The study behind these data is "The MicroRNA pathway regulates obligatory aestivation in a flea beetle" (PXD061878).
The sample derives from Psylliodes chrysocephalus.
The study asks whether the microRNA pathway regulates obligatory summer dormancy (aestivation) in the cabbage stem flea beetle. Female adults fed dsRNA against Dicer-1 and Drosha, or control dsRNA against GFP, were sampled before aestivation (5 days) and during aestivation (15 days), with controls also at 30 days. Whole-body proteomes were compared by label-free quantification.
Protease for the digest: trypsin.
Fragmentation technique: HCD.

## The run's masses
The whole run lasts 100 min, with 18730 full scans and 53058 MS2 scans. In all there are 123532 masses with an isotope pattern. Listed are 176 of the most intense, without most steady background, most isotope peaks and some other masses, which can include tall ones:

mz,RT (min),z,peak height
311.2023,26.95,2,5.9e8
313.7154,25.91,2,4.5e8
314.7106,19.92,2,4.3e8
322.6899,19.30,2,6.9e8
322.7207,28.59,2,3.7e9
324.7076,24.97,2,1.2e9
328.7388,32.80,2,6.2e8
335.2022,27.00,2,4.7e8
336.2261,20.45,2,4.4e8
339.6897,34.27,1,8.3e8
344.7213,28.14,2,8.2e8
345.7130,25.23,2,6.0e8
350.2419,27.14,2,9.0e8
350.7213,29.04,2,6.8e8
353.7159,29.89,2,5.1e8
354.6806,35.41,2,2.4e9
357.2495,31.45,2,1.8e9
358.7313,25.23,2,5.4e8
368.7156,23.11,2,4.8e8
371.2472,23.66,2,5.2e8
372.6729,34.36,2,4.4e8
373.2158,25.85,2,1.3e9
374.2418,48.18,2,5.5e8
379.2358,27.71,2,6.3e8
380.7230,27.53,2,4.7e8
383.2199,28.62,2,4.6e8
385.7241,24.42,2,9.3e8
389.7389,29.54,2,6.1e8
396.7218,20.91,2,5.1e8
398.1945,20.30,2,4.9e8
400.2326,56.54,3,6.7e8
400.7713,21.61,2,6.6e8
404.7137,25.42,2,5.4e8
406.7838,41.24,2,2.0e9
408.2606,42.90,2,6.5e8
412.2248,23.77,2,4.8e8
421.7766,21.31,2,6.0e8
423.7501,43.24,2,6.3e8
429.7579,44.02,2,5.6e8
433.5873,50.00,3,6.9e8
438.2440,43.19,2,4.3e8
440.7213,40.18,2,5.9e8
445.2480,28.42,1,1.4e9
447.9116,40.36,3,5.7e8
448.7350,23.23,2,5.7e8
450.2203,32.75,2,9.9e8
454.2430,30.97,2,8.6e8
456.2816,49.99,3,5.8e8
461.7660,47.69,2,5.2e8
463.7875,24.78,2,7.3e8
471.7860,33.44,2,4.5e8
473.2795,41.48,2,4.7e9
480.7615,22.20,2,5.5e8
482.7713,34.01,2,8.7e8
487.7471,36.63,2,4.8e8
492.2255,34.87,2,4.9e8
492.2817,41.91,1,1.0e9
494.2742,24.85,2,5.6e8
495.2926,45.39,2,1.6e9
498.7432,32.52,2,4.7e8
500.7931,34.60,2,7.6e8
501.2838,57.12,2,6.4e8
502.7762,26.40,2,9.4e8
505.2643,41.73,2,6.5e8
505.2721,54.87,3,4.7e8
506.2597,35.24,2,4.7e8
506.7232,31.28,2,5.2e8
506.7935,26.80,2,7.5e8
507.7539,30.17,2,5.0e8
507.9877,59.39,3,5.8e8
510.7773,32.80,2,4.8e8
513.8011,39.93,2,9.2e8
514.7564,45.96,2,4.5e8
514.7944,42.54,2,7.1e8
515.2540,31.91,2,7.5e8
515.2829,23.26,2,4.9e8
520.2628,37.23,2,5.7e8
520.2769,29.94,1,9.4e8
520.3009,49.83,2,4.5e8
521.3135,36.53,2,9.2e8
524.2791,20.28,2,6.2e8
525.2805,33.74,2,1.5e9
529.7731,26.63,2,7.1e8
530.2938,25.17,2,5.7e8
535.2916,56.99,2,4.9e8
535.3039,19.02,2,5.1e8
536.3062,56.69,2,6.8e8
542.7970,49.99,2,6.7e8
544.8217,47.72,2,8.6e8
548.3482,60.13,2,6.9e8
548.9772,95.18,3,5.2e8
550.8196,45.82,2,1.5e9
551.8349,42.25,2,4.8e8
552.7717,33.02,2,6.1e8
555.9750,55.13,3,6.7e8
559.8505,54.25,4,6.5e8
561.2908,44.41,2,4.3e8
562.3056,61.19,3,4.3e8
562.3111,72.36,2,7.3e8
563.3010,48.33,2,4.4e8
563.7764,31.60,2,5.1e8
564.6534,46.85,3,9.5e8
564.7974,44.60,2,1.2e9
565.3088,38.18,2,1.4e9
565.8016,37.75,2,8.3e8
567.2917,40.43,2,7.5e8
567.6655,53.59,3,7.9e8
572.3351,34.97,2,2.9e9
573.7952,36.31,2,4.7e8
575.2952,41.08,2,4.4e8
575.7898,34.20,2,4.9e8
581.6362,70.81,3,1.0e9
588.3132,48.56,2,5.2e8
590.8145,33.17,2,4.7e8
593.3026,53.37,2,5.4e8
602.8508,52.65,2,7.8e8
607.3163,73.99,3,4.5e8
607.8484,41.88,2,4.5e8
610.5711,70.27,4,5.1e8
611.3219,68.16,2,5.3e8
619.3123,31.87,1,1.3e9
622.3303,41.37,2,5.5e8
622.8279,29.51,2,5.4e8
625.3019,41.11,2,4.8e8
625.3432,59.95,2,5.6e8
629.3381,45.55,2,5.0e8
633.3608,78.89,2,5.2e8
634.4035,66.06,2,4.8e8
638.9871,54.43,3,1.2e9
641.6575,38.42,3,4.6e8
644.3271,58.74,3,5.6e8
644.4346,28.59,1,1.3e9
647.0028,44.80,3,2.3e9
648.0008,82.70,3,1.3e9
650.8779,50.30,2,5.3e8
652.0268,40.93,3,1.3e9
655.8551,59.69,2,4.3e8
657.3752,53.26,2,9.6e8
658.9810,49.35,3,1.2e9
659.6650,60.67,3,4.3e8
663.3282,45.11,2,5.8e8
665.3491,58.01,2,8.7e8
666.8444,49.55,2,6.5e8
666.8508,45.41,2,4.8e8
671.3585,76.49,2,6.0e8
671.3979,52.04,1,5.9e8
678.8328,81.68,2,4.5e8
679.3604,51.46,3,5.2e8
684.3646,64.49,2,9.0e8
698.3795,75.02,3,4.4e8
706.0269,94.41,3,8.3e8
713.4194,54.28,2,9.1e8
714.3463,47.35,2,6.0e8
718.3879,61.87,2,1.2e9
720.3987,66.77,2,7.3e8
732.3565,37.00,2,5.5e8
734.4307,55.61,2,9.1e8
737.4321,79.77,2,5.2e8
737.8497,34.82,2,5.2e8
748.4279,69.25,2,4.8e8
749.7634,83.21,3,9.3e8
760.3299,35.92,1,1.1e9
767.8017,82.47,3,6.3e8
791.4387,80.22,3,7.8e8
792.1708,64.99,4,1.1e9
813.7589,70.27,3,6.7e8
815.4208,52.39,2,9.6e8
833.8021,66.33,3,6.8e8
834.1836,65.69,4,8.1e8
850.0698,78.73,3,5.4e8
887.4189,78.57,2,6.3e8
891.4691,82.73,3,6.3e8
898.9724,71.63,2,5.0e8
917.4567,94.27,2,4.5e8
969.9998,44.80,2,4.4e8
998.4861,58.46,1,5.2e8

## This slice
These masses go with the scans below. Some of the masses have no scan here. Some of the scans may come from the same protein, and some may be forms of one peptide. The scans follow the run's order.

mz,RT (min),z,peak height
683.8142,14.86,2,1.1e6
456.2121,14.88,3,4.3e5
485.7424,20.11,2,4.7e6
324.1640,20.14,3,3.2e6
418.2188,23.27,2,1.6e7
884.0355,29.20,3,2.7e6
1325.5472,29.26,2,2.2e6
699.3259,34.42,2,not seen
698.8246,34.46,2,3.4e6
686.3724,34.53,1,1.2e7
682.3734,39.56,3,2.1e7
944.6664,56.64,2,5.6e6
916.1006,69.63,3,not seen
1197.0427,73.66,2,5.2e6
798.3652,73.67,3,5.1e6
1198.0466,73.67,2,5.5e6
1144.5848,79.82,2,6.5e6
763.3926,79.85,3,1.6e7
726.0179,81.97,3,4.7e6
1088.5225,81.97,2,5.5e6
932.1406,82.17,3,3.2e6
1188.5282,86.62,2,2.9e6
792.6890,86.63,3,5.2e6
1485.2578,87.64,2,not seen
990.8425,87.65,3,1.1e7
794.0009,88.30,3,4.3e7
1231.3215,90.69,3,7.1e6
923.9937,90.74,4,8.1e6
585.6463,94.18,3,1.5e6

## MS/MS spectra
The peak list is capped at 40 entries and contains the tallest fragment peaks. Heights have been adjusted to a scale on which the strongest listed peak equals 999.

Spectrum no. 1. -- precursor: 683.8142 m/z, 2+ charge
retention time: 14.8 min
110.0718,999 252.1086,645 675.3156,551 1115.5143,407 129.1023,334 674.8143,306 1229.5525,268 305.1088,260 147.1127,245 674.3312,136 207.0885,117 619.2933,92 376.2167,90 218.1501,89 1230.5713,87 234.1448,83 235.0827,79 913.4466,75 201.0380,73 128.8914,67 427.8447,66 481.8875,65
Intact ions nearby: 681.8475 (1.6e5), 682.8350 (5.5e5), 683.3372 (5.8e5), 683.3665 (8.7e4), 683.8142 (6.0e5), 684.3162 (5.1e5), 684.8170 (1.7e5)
Peak assignments:
m/z 147.1127: y1 +K
m/z 218.1501: y2 +A
m/z 376.2167: y4 +GT
m/z 913.4466: y9
m/z 1115.5143: y11 +SD
m/z 1229.5525: y12 +N
m/z 252.1086: b2 +HN
m/z 129.1023: y1-H2O
m/z 235.0827: b2-NH3
m/z 674.8143: parent-H2O²⁺
m/z 110.0718: imm(H)
Possible peptides: {"HNSDTSFTTGTAK": 0.90}

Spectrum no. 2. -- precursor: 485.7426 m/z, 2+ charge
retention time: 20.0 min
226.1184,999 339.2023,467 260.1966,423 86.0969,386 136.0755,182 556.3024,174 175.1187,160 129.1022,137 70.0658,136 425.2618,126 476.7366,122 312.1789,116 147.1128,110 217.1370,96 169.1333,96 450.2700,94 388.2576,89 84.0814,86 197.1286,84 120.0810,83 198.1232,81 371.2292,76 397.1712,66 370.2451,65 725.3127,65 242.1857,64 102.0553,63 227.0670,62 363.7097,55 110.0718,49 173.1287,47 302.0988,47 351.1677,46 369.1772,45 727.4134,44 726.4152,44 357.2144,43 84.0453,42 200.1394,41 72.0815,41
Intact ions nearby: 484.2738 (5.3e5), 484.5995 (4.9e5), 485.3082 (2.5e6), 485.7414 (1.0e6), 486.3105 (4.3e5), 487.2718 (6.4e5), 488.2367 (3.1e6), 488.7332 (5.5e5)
Peak assignments:
m/z 175.1187: y1 +R
m/z 312.1789: y2 +H
m/z 425.2618: y3 +L
m/z 556.3024: y4 +M
m/z 726.4152: y6 +GL
m/z 363.7097: y6²⁺
m/z 302.0988: b3 +EDG
m/z 227.0670: b2-H2O
m/z 397.1712: b4-H2O
m/z 102.0553: a1
m/z 476.7366: parent-H2O²⁺
m/z 84.0453: imm(E-H2O)
m/z 86.0969: imm(L/I)
m/z 110.0718: imm(H)
Possible peptides: {"EDGLMLHR": 0.99}

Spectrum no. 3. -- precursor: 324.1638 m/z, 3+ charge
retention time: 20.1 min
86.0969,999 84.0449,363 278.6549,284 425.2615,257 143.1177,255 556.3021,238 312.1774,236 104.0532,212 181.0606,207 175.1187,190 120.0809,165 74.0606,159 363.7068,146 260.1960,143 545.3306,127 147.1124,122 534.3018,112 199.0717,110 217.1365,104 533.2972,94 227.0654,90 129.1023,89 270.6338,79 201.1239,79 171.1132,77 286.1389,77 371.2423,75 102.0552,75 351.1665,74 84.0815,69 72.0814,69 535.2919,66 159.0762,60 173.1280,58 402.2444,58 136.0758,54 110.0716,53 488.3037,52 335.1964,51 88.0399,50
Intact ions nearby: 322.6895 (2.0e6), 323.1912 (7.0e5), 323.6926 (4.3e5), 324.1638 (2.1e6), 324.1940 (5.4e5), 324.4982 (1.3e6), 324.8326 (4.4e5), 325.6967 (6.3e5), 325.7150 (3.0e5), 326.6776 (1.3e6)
The same neutral mass as scan 2, at another charge and at about the same time. Recurring here: scan 2's y1, y2, y3, y4 and y6²⁺.
Peak assignments:
m/z 175.1187: y1 +R
m/z 312.1774: y2 +H
m/z 425.2615: y3 +L
m/z 556.3021: y4 +M
m/z 278.6549: y4²⁺
m/z 335.1964: y5²⁺ +L
m/z 363.7068: y6²⁺ +G
m/z 227.0654: b2-H2O
m/z 102.0552: a1
m/z 143.1177: int(GL-CO)
m/z 171.1132: int(GL)
m/z 286.1389: int(DGL)
m/z 84.0449: imm(E-H2O)
m/z 86.0969: imm(L/I)
m/z 88.0399: imm(D)
m/z 104.0532: imm(M)
m/z 110.0716: imm(H)
Possible peptides: {"EDGLMLHR": 0.99}

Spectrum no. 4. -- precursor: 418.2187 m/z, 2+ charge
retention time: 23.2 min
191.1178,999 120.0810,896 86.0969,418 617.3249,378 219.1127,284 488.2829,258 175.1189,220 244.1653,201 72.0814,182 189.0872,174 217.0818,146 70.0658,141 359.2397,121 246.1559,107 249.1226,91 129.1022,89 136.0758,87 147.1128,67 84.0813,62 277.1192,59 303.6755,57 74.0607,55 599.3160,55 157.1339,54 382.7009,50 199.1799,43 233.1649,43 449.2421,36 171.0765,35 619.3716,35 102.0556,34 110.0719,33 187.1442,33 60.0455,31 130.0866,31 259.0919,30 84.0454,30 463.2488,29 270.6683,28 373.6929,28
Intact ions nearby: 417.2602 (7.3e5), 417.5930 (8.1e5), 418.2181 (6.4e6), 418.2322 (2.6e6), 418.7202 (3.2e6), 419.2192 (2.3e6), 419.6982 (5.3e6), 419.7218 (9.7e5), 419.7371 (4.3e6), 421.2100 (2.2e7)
Peak assignments:
m/z 175.1189: y1 +R
m/z 246.1559: y2 +A
m/z 359.2397: y3 +L
m/z 488.2829: y4 +E
m/z 617.3249: y5 +E
m/z 382.7009: y6²⁺ +F
m/z 219.1127: b2 +AF
m/z 599.3160: y5-H2O
m/z 373.6929: y6-H2O²⁺
m/z 191.1178: a2
m/z 249.1226: int(FE-CO)
m/z 259.0919: int(EE)
m/z 277.1192: int(FE)
m/z 84.0454: imm(E-H2O)
m/z 86.0969: imm(L/I)
m/z 102.0556: imm(E)
m/z 120.0810: imm(F)
Possible peptides: {"AFEELAR": 0.99}

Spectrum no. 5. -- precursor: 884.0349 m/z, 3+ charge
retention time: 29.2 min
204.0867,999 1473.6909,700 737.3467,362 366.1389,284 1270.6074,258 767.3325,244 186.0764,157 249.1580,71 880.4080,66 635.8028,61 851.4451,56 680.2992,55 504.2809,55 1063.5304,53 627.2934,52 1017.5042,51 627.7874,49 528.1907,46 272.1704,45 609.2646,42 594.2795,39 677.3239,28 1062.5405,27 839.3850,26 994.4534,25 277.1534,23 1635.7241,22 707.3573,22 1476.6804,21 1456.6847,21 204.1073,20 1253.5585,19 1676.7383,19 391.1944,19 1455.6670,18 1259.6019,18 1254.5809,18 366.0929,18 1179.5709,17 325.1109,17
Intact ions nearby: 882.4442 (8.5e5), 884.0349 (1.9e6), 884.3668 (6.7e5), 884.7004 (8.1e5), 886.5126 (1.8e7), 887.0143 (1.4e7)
Peak assignments:
m/z 609.2646: y5
m/z 680.2992: y6 +A
m/z 767.3325: y7 +S
m/z 880.4080: y8 +I
m/z 994.4534: y9 +N
m/z 277.1534: b2 +YL
m/z 391.1944: b3 +N
m/z 504.2809: b4 +I
m/z 249.1580: a2
m/z 186.0764: oxonium HexNAc-H2O
m/z 204.0867: oxonium HexNAc
m/z 366.1389: oxonium HexHexNAc
m/z 528.1907: oxonium Hex2HexNAc
m/z 635.8028: Y0²⁺
m/z 737.3467: Y1²⁺
m/z 1270.6074: Y0
m/z 1473.6909: Y1
m/z 1676.7383: Y2
Possible peptides: {"YLN[Glycan:HexNAc2Hex6]ISASSEMR via the M+1 peak": 0.90}

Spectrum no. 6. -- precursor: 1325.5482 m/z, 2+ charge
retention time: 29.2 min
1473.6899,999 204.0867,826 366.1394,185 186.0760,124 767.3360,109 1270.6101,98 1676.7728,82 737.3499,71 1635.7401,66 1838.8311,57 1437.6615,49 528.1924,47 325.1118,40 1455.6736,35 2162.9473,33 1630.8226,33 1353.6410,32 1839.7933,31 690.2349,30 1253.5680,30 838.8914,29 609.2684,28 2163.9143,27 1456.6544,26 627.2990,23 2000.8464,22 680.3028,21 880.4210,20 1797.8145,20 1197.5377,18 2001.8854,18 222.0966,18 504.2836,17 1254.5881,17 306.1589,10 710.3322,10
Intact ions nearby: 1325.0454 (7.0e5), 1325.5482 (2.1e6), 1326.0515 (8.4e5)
Peak assignments:
m/z 306.1589: y2 +MR
m/z 609.2684: y5 +SSE
m/z 680.3028: y6 +A
m/z 767.3360: y7 +S
m/z 880.4210: y8 +I
m/z 504.2836: b4
m/z 186.0760: oxonium HexNAc-H2O
m/z 204.0867: oxonium HexNAc
m/z 366.1394: oxonium HexHexNAc
m/z 528.1924: oxonium Hex2HexNAc
m/z 737.3499: Y1²⁺
m/z 838.8914: Y2²⁺
m/z 1270.6101: Y0
m/z 1473.6899: Y1
m/z 1676.7728: Y2
m/z 1838.8311: Y3
m/z 2162.9473: Y5
Possible peptides: {"YLN[Glycan:HexNAc2Hex6]ISASSEMR via the M+1 peak": 0.90}

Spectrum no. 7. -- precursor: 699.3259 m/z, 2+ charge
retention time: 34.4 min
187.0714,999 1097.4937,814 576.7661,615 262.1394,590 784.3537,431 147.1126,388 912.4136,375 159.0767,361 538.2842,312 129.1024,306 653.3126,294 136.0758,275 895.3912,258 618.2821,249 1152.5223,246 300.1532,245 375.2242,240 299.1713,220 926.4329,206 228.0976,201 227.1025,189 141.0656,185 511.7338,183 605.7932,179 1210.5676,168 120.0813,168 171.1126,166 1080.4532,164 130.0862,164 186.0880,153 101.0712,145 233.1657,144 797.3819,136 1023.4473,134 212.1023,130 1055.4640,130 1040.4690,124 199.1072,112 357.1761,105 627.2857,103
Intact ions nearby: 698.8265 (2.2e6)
Peak assignments:
m/z 147.1126: y1 +K
m/z 262.1394: y2 +D
m/z 375.2242: y3 +I
m/z 538.2842: y4 +Y
m/z 653.3126: y5 +D
m/z 784.3537: y6 +M
m/z 912.4136: y7 +Q
m/z 1040.4690: y8 +Q
m/z 1097.4937: y9 +G
m/z 1210.5676: y10 +L
m/z 605.7932: y10²⁺
m/z 187.0714: b2 +GE
m/z 300.1532: b3 +L
m/z 357.1761: b4 +G
m/z 129.1024: y1-H2O
m/z 130.0862: y1-NH3
m/z 895.3912: y7-NH3
m/z 1023.4473: y8-NH3
m/z 511.7338: y8-H2O²⁺
m/z 1080.4532: y9-NH3
m/z 159.0767: a2
m/z 171.1126: int(LG)
m/z 186.0880: int(GQ)
m/z 299.1713: int(LGQ)
m/z 101.0712: imm(Q)
m/z 136.0758: imm(Y)
Possible peptides: {"GELGQQMDYIDK via the M+1 peak": 0.99}

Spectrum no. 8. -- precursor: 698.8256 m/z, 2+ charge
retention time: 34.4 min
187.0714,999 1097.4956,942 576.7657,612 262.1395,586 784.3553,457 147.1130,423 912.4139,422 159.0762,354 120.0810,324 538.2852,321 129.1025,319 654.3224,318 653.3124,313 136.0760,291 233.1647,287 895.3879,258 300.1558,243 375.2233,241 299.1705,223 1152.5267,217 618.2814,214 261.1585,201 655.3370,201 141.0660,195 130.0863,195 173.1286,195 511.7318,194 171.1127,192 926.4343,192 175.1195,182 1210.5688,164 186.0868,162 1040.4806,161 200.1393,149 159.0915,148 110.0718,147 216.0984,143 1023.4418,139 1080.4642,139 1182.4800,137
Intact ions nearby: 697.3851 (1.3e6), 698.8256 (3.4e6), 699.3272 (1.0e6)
Peak assignments:
m/z 147.1130: y1 +K
m/z 262.1395: y2 +D
m/z 375.2233: y3 +I
m/z 538.2852: y4 +Y
m/z 653.3124: y5 +D
m/z 784.3553: y6 +M
m/z 912.4139: y7 +Q
m/z 1040.4806: y8 +Q
m/z 1097.4956: y9 +G
m/z 1210.5688: y10 +L
m/z 187.0714: b2 +GE
m/z 300.1558: b3 +L
m/z 129.1025: y1-H2O
m/z 130.0863: y1-NH3
m/z 895.3879: y7-NH3
m/z 1023.4418: y8-NH3
m/z 511.7318: y8-H2O²⁺
m/z 1080.4642: y9-NH3
m/z 159.0762: a2
m/z 171.1127: int(LG)
m/z 186.0868: int(GQ)
m/z 299.1705: int(LGQ)
m/z 136.0760: imm(Y)
Possible peptides: {"GELGQQMDYIDK": 0.99}

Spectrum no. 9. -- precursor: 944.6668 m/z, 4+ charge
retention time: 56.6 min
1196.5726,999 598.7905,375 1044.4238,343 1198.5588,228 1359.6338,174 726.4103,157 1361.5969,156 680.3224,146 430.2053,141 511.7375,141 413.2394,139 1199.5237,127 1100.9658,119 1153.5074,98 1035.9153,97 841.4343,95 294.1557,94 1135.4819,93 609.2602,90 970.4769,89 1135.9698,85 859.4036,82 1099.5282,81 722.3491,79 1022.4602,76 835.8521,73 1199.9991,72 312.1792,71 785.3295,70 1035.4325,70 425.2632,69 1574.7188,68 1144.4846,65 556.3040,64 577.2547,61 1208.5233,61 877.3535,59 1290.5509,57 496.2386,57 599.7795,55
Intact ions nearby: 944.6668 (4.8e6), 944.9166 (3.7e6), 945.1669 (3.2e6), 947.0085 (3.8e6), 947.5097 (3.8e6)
Peak assignments:
m/z 312.1792: y2 +HR
m/z 425.2632: y3 +L
m/z 556.3040: y4 +M
m/z 726.4103: y6 +GL
m/z 841.4343: y7 +D
m/z 970.4769: y8 +E
m/z 1099.5282: y9 +E
m/z 1196.5726: y10 +P
m/z 598.7905: y10²⁺
m/z 1359.6338: y11 +Y
m/z 680.3224: y11²⁺
m/z 1574.7188: y13 +SQ
m/z 294.1557: b3 +VGH
m/z 609.2602: b6 +AED
m/z 722.3491: b7 +L
m/z 859.4036: b8 +H
m/z 430.2053: b8²⁺
m/z 1022.4602: b9 +Y
m/z 511.7375: b9²⁺
m/z 1153.5074: b10 +M
m/z 577.2547: b10²⁺
m/z 785.3295: b13²⁺ +WDD
m/z 835.8521: b14²⁺ +T
m/z 1044.4238: b18²⁺
m/z 1100.9658: b19²⁺ +L
m/z 1144.4846: b20²⁺ +S
m/z 1208.5233: b21²⁺ +Q
m/z 1135.4819: b10-H2O
m/z 877.3535: b15-H2O²⁺
m/z 1035.4325: b18-H2O²⁺
m/z 1035.9153: b18-NH3²⁺
m/z 1135.9698: b20-NH3²⁺
m/z 1199.5237: b21-H2O²⁺
m/z 1199.9991: b21-NH3²⁺
Possible peptides: {"VGHAEDLHYMWDDTTNSDLSQYPEEDGLMLHR via the M+1 peak": 0.99}

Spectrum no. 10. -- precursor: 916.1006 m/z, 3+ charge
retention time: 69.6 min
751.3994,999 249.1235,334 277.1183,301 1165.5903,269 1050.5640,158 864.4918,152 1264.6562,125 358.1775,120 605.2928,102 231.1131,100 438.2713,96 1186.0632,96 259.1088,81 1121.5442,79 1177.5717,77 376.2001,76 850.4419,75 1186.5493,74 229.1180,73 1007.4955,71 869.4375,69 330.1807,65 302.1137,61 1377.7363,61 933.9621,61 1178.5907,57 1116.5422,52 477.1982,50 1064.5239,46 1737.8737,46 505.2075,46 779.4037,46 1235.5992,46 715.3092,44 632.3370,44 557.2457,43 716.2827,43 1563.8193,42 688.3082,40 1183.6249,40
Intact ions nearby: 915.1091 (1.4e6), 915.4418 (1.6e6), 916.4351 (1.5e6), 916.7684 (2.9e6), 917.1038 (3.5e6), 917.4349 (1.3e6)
Peak assignments:
m/z 438.2713: y3 +YKK
m/z 751.3994: y6 +PTD
m/z 376.2001: y6²⁺
m/z 864.4918: y7 +I
m/z 1050.5640: y8 +W
m/z 1165.5903: y9 +D
m/z 1264.6562: y10 +V
m/z 1377.7363: y11 +L
m/z 1563.8193: y13 +GE
m/z 1737.8737: y15 +SS
m/z 869.4375: y15²⁺
m/z 933.9621: y16²⁺ +E
m/z 1007.4955: y17²⁺ +F
m/z 1064.5239: y18²⁺ +N
m/z 1121.5442: y19²⁺ +N
m/z 1186.0632: y20²⁺ +E
m/z 1235.5992: y21²⁺ +V
m/z 277.1183: b2 +EF
m/z 259.1088: b2-H2O
m/z 358.1775: b3-H2O
m/z 715.3092: b6-H2O
m/z 716.2827: b6-NH3
m/z 249.1235: a2
m/z 229.1180: int(VE)
m/z 302.1137: int(DW)
m/z 477.1982: int(PTDY)
m/z 505.2075: int(ENNF)
m/z 605.2928: int(PTDYK)
Possible peptides: {"EFVENNFESSGELVDWIPTDYKK": 0.99}

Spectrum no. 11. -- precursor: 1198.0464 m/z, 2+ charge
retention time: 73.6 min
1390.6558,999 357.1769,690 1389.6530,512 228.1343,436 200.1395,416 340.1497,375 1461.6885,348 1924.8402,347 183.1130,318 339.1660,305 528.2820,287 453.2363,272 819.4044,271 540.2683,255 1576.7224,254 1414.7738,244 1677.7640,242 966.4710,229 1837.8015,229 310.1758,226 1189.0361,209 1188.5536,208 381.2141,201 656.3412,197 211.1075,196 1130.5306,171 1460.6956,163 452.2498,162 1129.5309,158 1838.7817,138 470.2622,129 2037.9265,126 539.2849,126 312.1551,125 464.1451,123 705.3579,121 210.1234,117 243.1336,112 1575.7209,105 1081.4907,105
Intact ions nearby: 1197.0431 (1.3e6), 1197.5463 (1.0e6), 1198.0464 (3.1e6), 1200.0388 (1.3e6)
Peak assignments:
m/z 310.1758: y2 +YK
m/z 381.2141: y3 +A
m/z 528.2820: y4 +F
m/z 656.3412: y5 +Q
m/z 819.4044: y6 +Y
m/z 966.4710: y7 +F
m/z 1129.5309: y8 +Y
m/z 1389.6530: y10 +PY
m/z 1460.6956: y11 +A
m/z 1575.7209: y12 +D
m/z 228.1343: b2 +QV
m/z 357.1769: b3 +E
m/z 470.2622: b4 +L
m/z 210.1234: b2-H2O
m/z 211.1075: b2-NH3
m/z 339.1660: b3-H2O
m/z 340.1497: b3-NH3
m/z 452.2498: b4-H2O
m/z 453.2363: b4-NH3
m/z 539.2849: b5-H2O
m/z 540.2683: b5-NH3
m/z 200.1395: a2
m/z 243.1336: int(EL)
m/z 464.1451: int(SC[Carbamidomethyl]TD)
m/z 1130.5306: y8 M+1
m/z 1390.6558: y10 M+1
m/z 1461.6885: y11 M+1
m/z 1576.7224: y12 M+1
Possible peptides: {"QVELSC[Carbamidomethyl]TDAPYYFYQFAYK via the M+2 peak": 0.99}

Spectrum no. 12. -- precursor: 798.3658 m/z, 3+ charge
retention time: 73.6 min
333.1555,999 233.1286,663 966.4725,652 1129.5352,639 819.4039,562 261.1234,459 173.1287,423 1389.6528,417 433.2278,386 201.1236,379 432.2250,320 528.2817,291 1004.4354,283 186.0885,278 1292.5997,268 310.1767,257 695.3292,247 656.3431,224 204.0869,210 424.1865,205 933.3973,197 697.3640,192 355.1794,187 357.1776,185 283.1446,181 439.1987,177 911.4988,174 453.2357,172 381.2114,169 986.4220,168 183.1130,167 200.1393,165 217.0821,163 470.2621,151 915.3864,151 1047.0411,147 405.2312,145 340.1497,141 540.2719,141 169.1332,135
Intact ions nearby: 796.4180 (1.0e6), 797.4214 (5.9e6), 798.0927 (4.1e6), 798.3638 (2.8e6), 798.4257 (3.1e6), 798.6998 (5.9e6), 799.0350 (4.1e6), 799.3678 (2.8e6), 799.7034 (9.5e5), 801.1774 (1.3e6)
Peak assignments:
m/z 310.1767: y2 +YK
m/z 381.2114: y3 +A
m/z 528.2817: y4 +F
m/z 656.3431: y5 +Q
m/z 819.4039: y6 +Y
m/z 966.4725: y7 +F
m/z 1129.5352: y8 +Y
m/z 1292.5997: y9 +Y
m/z 1389.6528: y10 +P
m/z 695.3292: y10²⁺
m/z 357.1776: b3 +QVE
m/z 470.2621: b4 +L
m/z 933.3973: b8
m/z 1004.4354: b9 +A
m/z 340.1497: b3-NH3
m/z 453.2357: b4-NH3
m/z 540.2719: b5-NH3
m/z 915.3864: b8-H2O
m/z 986.4220: b9-H2O
m/z 200.1393: a2
m/z 173.1287: int(LS-CO)
m/z 183.1130: int(LS-H2O)
m/z 201.1236: int(LS)
m/z 217.0821: int(TD)
m/z 233.1286: int(PY-CO)
m/z 261.1234: int(PY)
m/z 424.1865: int(PYY)
m/z 439.1987: int(FYQ)
Possible peptides: {"QVELSC[Carbamidomethyl]TDAPYYFYQFAYK": 0.99}

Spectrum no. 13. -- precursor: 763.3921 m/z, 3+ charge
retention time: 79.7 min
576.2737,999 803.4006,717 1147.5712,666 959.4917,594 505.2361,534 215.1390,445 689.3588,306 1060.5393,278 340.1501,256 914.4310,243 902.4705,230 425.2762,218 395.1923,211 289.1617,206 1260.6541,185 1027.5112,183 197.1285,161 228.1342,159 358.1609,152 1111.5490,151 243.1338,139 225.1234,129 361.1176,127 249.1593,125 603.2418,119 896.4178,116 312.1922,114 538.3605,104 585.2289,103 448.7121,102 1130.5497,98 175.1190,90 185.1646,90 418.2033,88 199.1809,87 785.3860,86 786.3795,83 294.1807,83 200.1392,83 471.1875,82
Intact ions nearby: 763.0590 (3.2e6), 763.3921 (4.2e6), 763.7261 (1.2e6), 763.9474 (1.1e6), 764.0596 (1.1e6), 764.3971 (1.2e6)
Peak assignments:
m/z 175.1190: y1 +R
m/z 289.1617: y2 +N
m/z 418.2033: y3 +E
m/z 505.2361: y4 +S
m/z 576.2737: y5 +A
m/z 689.3588: y6 +I
m/z 803.4006: y7 +N
m/z 902.4705: y8 +V
m/z 959.4917: y9 +G
m/z 1060.5393: y10 +T
m/z 1147.5712: y11 +S
m/z 1260.6541: y12 +I
m/z 243.1338: b2 +EI
m/z 358.1609: b3 +D
m/z 603.2418: b5 +MN
m/z 914.4310: b8 +PTL
m/z 1027.5112: b9 +L
m/z 785.3860: y7-H2O
m/z 786.3795: y7-NH3
m/z 1130.5497: y11-NH3
m/z 225.1234: b2-H2O
m/z 340.1501: b3-H2O
m/z 471.1875: b4-H2O
m/z 585.2289: b5-H2O
m/z 896.4178: b8-H2O
m/z 215.1390: a2
m/z 200.1392: int(NI-CO)
m/z 228.1342: int(NI)
m/z 294.1807: int(PTL-H2O)
m/z 312.1922: int(PTL)
m/z 361.1176: int(DMN)
m/z 425.2762: int(PTLL)
m/z 538.3605: int(PTLLI)
Possible peptides: {"EIDMNPTLLISTGVNIASENR via the M+1 peak": 0.99}

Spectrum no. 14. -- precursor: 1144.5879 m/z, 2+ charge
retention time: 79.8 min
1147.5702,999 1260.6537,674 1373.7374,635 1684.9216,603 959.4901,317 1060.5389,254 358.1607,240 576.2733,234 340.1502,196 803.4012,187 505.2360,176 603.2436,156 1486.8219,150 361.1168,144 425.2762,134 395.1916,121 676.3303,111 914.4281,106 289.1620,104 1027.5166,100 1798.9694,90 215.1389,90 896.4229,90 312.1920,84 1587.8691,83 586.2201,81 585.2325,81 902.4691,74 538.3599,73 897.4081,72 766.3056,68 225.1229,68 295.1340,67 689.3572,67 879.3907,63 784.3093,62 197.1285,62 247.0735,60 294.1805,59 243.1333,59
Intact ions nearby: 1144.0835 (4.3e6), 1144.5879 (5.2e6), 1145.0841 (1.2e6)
Peak assignments:
m/z 289.1620: y2 +NR
m/z 505.2360: y4 +SE
m/z 576.2733: y5 +A
m/z 689.3572: y6 +I
m/z 803.4012: y7 +N
m/z 902.4691: y8 +V
m/z 959.4901: y9 +G
m/z 1060.5389: y10 +T
m/z 1147.5702: y11 +S
m/z 1260.6537: y12 +I
m/z 1373.7374: y13 +L
m/z 1486.8219: y14 +L
m/z 1587.8691: y15 +T
m/z 1684.9216: y16 +P
m/z 1798.9694: y17 +N
m/z 243.1333: b2 +EI
m/z 358.1607: b3 +D
m/z 603.2436: b5 +MN
m/z 914.4281: b8 +PTL
m/z 1027.5166: b9 +L
m/z 225.1229: b2-H2O
m/z 340.1502: b3-H2O
m/z 585.2325: b5-H2O
m/z 586.2201: b5-NH3
m/z 896.4229: b8-H2O
m/z 897.4081: b8-NH3
m/z 215.1389: a2
m/z 247.0735: int(DM)
m/z 294.1805: int(PTL-H2O)
m/z 312.1920: int(PTL)
m/z 361.1168: int(DMN)
m/z 425.2762: int(PTLL)
m/z 538.3599: int(PTLLI)
Possible peptides: {"EIDMNPTLLISTGVNIASENR via the M+1 peak": 0.99}

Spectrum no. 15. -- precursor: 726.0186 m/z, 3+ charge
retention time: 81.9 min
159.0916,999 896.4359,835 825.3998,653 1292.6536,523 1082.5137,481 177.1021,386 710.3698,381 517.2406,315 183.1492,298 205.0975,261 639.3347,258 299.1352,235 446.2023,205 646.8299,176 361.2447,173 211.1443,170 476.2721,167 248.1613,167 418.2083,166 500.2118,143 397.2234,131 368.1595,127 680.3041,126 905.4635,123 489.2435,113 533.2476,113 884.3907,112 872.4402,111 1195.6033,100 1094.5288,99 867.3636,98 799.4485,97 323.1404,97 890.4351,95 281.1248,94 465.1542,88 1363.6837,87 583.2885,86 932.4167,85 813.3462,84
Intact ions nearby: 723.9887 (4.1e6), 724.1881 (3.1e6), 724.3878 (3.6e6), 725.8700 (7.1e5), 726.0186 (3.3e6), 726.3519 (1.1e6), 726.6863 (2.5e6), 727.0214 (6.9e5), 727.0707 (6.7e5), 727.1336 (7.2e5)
Peak assignments:
m/z 248.1613: y2 +TK
m/z 361.2447: y3 +L
m/z 476.2721: y4 +D
m/z 639.3347: y5 +Y
m/z 710.3698: y6 +A
m/z 825.3998: y7 +D
m/z 896.4359: y8 +A
m/z 1082.5137: y9 +W
m/z 1195.6033: y10 +L
m/z 1292.6536: y11 +P
m/z 646.8299: y11²⁺
m/z 1363.6837: y12 +A
m/z 205.0975: b2 +GF
m/z 368.1595: b3 +Y
m/z 884.3907: b8
m/z 1094.5288: b10 +PL
m/z 533.2476: y9-NH3²⁺
m/z 867.3636: b8-NH3
m/z 177.1021: a2
m/z 183.1492: int(PL-CO)
m/z 211.1443: int(PL)
m/z 281.1248: int(PSN-H2O)
m/z 299.1352: int(PSN)
m/z 397.2234: int(PLW)
m/z 446.2023: int(PSNF)
m/z 517.2406: int(PSNFA)
m/z 583.2885: int(PLWAD)
m/z 159.0916: imm(W)
Possible peptides: {"GFYPSNFAPLWADAYDLTK": 0.99}

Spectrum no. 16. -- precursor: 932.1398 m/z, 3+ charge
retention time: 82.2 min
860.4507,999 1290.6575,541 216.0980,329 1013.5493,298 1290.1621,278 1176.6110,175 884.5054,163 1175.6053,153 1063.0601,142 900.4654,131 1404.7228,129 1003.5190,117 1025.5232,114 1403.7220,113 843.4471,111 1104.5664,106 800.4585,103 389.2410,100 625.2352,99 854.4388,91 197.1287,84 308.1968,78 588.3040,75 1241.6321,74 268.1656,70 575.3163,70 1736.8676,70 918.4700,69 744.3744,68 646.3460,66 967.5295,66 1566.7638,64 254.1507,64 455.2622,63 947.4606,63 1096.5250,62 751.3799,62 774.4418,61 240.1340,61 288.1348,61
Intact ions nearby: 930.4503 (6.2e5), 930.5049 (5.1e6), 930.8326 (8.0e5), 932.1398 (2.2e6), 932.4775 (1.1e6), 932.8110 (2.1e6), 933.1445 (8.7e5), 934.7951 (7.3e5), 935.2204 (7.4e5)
Peak assignments:
m/z 389.2410: y3 +LEK
m/z 575.3163: y4 +W
m/z 646.3460: y5 +A
m/z 774.4418: y6 +K
m/z 1003.5190: y8 +ND
m/z 1104.5664: y9 +T
m/z 1175.6053: y10 +A
m/z 588.3040: y10²⁺
m/z 1290.6575: y11 +D
m/z 1403.7220: y12 +I
m/z 1566.7638: y13 +Y
m/z 1736.8676: y15 +GL
m/z 918.4700: y16²⁺ +V
m/z 1241.6321: y22²⁺
m/z 1290.1621: y23²⁺ +P
m/z 216.0980: b2 +SQ
m/z 288.1348: int(MVG)
m/z 308.1968: int(PPL)
m/z 455.2622: int(PPLF)
m/z 1176.6110: y10 M+1
m/z 1404.7228: y12 M+1
Possible peptides: {"SQPPLFASMVGLYIDATNDKAWLEK": 0.99}

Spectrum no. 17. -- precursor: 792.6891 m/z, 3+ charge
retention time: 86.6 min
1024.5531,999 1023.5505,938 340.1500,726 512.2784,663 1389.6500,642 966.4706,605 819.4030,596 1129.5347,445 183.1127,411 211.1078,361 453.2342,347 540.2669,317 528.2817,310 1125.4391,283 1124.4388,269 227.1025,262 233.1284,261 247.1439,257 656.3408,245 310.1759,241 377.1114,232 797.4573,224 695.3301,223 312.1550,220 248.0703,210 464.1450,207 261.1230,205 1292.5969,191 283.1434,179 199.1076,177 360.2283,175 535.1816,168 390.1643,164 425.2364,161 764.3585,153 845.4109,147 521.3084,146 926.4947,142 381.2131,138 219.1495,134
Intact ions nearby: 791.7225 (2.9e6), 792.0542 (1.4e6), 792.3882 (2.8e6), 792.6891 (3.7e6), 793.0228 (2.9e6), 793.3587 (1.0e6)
Against scan 12, the neutral mass is about 17.03 Da lighter. Shared peaks include that scan's y4, y5, y6, y7, y8, y9, y10 and y10²⁺. Moved by the same mass: that scan's b3 to 340.1500, b4 to 453.2342.
Peak assignments:
m/z 310.1759: y2 +YK
m/z 381.2131: y3 +A
m/z 528.2817: y4 +F
m/z 656.3408: y5 +Q
m/z 819.4030: y6 +Y
m/z 966.4706: y7 +F
m/z 1129.5347: y8 +Y
m/z 1292.5969: y9 +Y
m/z 1389.6500: y10 +P
m/z 695.3301: y10²⁺
m/z 211.1078: b2 +[Gln->pyro-Glu]-QV
m/z 340.1500: b3 +E
m/z 453.2342: b4 +L
m/z 540.2669: b5 +S
m/z 183.1127: a2
m/z 312.1550: a3
m/z 425.2364: a4
m/z 233.1284: int(PY-CO)
m/z 248.0703: int(SC[Carbamidomethyl])
m/z 261.1230: int(PY)
m/z 377.1114: int(C[Carbamidomethyl]TD)
m/z 464.1450: int(SC[Carbamidomethyl]TD)
Possible peptides: {"[Gln->pyro-Glu]-QVELSC[Carbamidomethyl]TDAPYYFYQFAYK": 0.99}
Probably mixed in: VFIMDNC[Carbamidomethyl]EDLIPEYLNFIK/3 at m/z 791.72, with b2 247.1439, b3 360.2283, y4 521.3084, y6 797.4573, y7 926.4947, y8 1023.5505, b9 1124.4388

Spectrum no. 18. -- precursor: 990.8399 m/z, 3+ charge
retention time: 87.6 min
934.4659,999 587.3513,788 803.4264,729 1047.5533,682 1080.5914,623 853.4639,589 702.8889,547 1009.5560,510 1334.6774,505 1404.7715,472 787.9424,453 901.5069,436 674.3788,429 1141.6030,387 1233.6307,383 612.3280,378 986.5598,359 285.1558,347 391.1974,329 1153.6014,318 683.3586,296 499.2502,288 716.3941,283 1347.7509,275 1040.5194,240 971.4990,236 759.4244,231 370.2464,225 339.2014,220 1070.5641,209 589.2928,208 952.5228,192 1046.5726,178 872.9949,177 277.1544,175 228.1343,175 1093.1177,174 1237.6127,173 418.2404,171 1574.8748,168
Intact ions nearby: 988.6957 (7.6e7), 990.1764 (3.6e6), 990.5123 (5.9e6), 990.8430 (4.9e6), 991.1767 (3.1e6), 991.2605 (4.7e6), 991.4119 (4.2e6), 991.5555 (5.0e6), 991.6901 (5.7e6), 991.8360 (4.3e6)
Peak assignments:
m/z 587.3513: y5
m/z 716.3941: y6 +E
m/z 803.4264: y7 +S
m/z 934.4659: y8 +M
m/z 1047.5533: y9 +L
m/z 1233.6307: y10 +W
m/z 1334.6774: y11 +T
m/z 277.1544: b2 +YL
m/z 391.1974: b3 +N
m/z 589.2928: b5 +PT
m/z 1237.6127: b11
Possible peptides: {"YLNPTPEPDPLLGN[Deamidated]ITWLMSEPTTLR via the M+1 peak": 0.55, "YLNPTPEPDPLLGNITWLMSEPTTLR via the M+2 peak": 0.30}
The extra dalton could be deamidation or an isotope peak.

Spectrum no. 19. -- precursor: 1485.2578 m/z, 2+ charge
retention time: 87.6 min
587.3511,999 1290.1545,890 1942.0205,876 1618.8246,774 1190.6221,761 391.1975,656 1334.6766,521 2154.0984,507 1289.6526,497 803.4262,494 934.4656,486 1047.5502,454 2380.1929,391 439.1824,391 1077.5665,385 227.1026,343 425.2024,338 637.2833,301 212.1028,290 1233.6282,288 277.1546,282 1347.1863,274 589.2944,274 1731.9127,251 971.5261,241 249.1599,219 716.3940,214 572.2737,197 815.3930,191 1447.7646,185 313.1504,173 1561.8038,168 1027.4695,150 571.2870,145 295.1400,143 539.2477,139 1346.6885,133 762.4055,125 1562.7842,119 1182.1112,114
Peak assignments:
m/z 587.3511: y5
m/z 716.3940: y6 +E
m/z 803.4262: y7 +S
m/z 934.4656: y8 +M
m/z 1047.5502: y9 +L
m/z 1233.6282: y10 +W
m/z 1334.6766: y11 +T
m/z 1447.7646: y12 +I
m/z 1561.8038: y13 +N
m/z 1618.8246: y14 +G
m/z 1731.9127: y15 +L
m/z 971.5261: y17²⁺ +PL
m/z 1077.5665: y19²⁺ +PD
m/z 1190.6221: y21²⁺ +PE
m/z 1289.6526: y23²⁺ +PT
m/z 1346.6885: y24²⁺ +N
m/z 277.1546: b2 +YL
m/z 391.1975: b3 +N
m/z 589.2944: b5 +PT
m/z 815.3930: b7 +PE
m/z 1027.4695: b9 +PD
m/z 1182.1112: y21-NH3²⁺
m/z 571.2870: b5-H2O
m/z 572.2737: b5-NH3
m/z 249.1599: a2
m/z 212.1028: int(NP)
m/z 227.1026: int(PE)
m/z 295.1400: int(NPT-H2O)
m/z 313.1504: int(NPT)
m/z 425.2024: int(PTPE)
m/z 439.1824: int(PEPD)
m/z 637.2833: int(PTPEPD)
m/z 1290.1545: y23²⁺ M+1
m/z 1347.1863: y24²⁺ M+1
Possible peptides: {"YLNPTPEPDPLLGNITWLMSEPTTLR via the M+1 peak": 0.99}

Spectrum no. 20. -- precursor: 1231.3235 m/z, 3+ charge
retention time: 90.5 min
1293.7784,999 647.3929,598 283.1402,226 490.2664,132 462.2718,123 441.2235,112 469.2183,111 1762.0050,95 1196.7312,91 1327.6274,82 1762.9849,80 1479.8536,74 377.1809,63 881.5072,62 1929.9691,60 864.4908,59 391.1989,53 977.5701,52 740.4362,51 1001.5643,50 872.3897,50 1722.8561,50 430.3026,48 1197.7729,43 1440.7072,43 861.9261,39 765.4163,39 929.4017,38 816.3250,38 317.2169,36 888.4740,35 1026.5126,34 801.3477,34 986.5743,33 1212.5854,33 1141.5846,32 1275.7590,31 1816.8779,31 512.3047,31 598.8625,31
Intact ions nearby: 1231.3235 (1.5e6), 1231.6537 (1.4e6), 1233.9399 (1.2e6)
Peak assignments:
m/z 317.2169: y3 +GLK
m/z 430.3026: y4 +L
m/z 986.5743: y9
m/z 1196.7312: y11 +PL
m/z 598.8625: y11²⁺
m/z 1293.7784: y12 +P
m/z 647.3929: y12²⁺
m/z 1479.8536: y13 +W
m/z 740.4362: y13²⁺
m/z 1762.0050: y16 +PNA
m/z 881.5072: y16²⁺
m/z 377.1809: b4
m/z 490.2664: b5 +I
m/z 888.4740: b9
m/z 1001.5643: b10 +I
m/z 1816.8779: b17
m/z 1929.9691: b18 +L
m/z 1275.7590: y12-H2O
m/z 462.2718: a5
m/z 283.1402: int(PNA)
m/z 469.2183: int(PNAW)
m/z 512.3047: int(PTSLI)
Possible peptides: {"YVGGIPTSLINSGQQWDLPNAWPPLQDTIVLGLK via the M+1 peak": 0.90}

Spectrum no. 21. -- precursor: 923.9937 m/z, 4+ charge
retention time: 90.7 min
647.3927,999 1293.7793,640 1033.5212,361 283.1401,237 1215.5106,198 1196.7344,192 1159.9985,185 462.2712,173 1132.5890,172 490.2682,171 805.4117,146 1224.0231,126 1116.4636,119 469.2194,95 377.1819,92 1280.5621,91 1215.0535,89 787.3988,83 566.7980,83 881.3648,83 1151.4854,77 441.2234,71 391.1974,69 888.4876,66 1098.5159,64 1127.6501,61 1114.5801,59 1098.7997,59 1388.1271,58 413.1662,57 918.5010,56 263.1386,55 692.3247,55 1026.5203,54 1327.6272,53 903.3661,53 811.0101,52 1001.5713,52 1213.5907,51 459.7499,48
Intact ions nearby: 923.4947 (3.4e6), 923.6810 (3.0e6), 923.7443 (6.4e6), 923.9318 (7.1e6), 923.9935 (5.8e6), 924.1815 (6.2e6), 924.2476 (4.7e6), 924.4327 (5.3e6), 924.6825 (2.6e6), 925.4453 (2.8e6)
Peak assignments:
m/z 1196.7344: y11
m/z 1293.7793: y12 +P
m/z 647.3927: y12²⁺
m/z 263.1386: b2 +YV
m/z 377.1819: b4 +GG
m/z 490.2682: b5 +I
m/z 888.4876: b9
m/z 1001.5713: b10 +I
m/z 462.2712: a5
m/z 283.1401: int(PNA)
m/z 469.2194: int(PNAW)
Possible peptides: {"YVGGIPTSLINSGQQWDLPNAWPPLQDTIVLGLK via the M+2 peak": 0.45, "YVGGIPTSLIN[Deamidated]SGQQWDLPNAWPPLQDTIVLGLK via the M+1 peak": 0.05, "YVGGIPTSLINSGQQWDLPN[Deamidated]AWPPLQDTIVLGLK via the M+1 peak": 0.05}
The extra dalton could be deamidation or an isotope peak.

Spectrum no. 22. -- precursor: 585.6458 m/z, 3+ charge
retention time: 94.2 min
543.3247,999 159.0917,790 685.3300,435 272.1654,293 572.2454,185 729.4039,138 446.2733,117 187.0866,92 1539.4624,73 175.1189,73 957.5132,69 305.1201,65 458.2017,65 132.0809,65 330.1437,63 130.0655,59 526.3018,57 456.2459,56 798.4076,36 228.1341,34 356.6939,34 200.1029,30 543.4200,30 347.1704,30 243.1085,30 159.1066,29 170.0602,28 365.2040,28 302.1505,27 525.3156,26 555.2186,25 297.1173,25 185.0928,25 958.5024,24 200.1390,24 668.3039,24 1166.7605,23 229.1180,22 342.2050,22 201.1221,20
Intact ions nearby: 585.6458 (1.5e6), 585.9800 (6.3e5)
Peak assignments:
m/z 175.1189: y1 +R
m/z 446.2733: y4 +SLA
m/z 543.3247: y5 +P
m/z 272.1654: y5²⁺
m/z 729.4039: y6 +W
m/z 365.2040: y6²⁺
m/z 957.5132: y8 +DI
m/z 330.1437: b3 +[Gln->pyro-Glu]-QFA
m/z 458.2017: b4 +Q
m/z 572.2454: b5 +N
m/z 685.3300: b6 +L
m/z 798.4076: b7 +I
m/z 525.3156: y5-H2O
m/z 526.3018: y5-NH3
m/z 356.6939: y6-NH3²⁺
m/z 555.2186: b5-NH3
m/z 668.3039: b6-NH3
m/z 302.1505: a3
m/z 185.0928: int(PS)
m/z 200.1029: int(AQ)
m/z 200.1390: int(NL-CO)
m/z 201.1221: int(SL)
m/z 228.1341: int(NL)
m/z 229.1180: int(ID)
m/z 243.1085: int(QN)
m/z 347.1704: int(FAQ)
m/z 456.2459: int(NLID)
m/z 159.0917: imm(W)
Possible peptides: {"[Gln->pyro-Glu]-QFAQNLIDIWPSLAR": 0.99}

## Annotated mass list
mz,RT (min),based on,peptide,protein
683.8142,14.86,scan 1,HNSDTSFTTGTAK,Carboxylic ester hydrolase (A0A9P0D9K3)
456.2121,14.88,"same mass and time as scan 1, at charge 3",HNSDTSFTTGTAK,Carboxylic ester hydrolase (A0A9P0D9K3)
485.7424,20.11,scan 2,EDGLMLHR,Carboxylic ester hydrolase (A0A9P0D9K3)
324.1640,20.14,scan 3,EDGLMLHR,Carboxylic ester hydrolase (A0A9P0D9K3)
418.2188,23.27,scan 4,AFEELAR,Trehalase (A0A9P0D8G7)
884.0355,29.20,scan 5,YLN[Glycan:HexNAc2Hex6]ISASSEMR via the M+1 peak,Carboxylic ester hydrolase (A0A9P0D9K3)
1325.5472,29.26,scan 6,YLN[Glycan:HexNAc2Hex6]ISASSEMR via the M+1 peak,Carboxylic ester hydrolase (A0A9P0D9K3)
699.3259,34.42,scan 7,GELGQQMDYIDK via the M+1 peak,Carboxylic ester hydrolase (A0A9P0D9K3)
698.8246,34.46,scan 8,GELGQQMDYIDK,Carboxylic ester hydrolase (A0A9P0D9K3)
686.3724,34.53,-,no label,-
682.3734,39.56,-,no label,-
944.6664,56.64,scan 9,VGHAEDLHYMWDDTTNSDLSQYPEEDGLMLHR via the M+1 peak,Carboxylic ester hydrolase (A0A9P0D9K3)
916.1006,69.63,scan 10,EFVENNFESSGELVDWIPTDYKK,Trehalase (A0A9P0D8G7)
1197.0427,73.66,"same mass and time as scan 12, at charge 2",QVELSC[Carbamidomethyl]TDAPYYFYQFAYK,Carboxylic ester hydrolase (A0A9P0D9K3)
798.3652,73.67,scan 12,QVELSC[Carbamidomethyl]TDAPYYFYQFAYK,Carboxylic ester hydrolase (A0A9P0D9K3)
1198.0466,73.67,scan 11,QVELSC[Carbamidomethyl]TDAPYYFYQFAYK via the M+2 peak,Carboxylic ester hydrolase (A0A9P0D9K3)
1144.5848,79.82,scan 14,EIDMNPTLLISTGVNIASENR via the M+1 peak,Carboxylic ester hydrolase (A0A9P0D9K3)
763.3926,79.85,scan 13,EIDMNPTLLISTGVNIASENR via the M+1 peak,Carboxylic ester hydrolase (A0A9P0D9K3)
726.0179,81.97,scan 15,GFYPSNFAPLWADAYDLTK,Trehalase (A0A9P0D8G7)
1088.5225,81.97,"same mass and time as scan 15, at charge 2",GFYPSNFAPLWADAYDLTK,Trehalase (A0A9P0D8G7)
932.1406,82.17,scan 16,SQPPLFASMVGLYIDATNDKAWLEK,Trehalase (A0A9P0D8G7)
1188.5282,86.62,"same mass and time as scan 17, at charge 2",[Gln->pyro-Glu]-QVELSC[Carbamidomethyl]TDAPYYFYQFAYK,Carboxylic ester hydrolase (A0A9P0D9K3)
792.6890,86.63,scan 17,[Gln->pyro-Glu]-QVELSC[Carbamidomethyl]TDAPYYFYQFAYK,Carboxylic ester hydrolase (A0A9P0D9K3)
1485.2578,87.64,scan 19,YLNPTPEPDPLLGNITWLMSEPTTLR via the M+1 peak,Carboxylic ester hydrolase (A0A9P0D9K3)
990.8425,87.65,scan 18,YLNPTPEPDPLLGN[Deamidated]ITWLMSEPTTLR via the M+1 peak (uncertain),Carboxylic ester hydrolase (A0A9P0D9K3)
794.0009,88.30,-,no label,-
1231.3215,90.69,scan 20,YVGGIPTSLINSGQQWDLPNAWPPLQDTIVLGLK via the M+1 peak,Trehalase (A0A9P0D8G7)
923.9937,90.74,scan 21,YVGGIPTSLINSGQQWDLPNAWPPLQDTIVLGLK via the M+2 peak (only a guess),"Trehalase (A0A9P0D8G7), if the peptide is right"
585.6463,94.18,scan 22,[Gln->pyro-Glu]-QFAQNLIDIWPSLAR,Trehalase (A0A9P0D8G7)

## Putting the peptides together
- Scans 1, 2, 3, 5, 6, 7, 8, 9, 11, 12, 13, 14, 17, 18 and 19: 8 peptides of Carboxylic ester hydrolase (PSYICH_LOCUS13984, A0A9P0D9K3). These scans cover residues 342-362, 389-432, 440-471 and 482-518 of its 543 residues.
- Scans 4, 10, 15, 16, 20 and 22: 6 peptides of Trehalase (PSYICH_LOCUS11942, A0A9P0D8G7). These scans cover residues 86-108, 123-137, 219-243, 355-361, 411-429 and 449-482 of its 575 residues. Scan 21 may belong here too.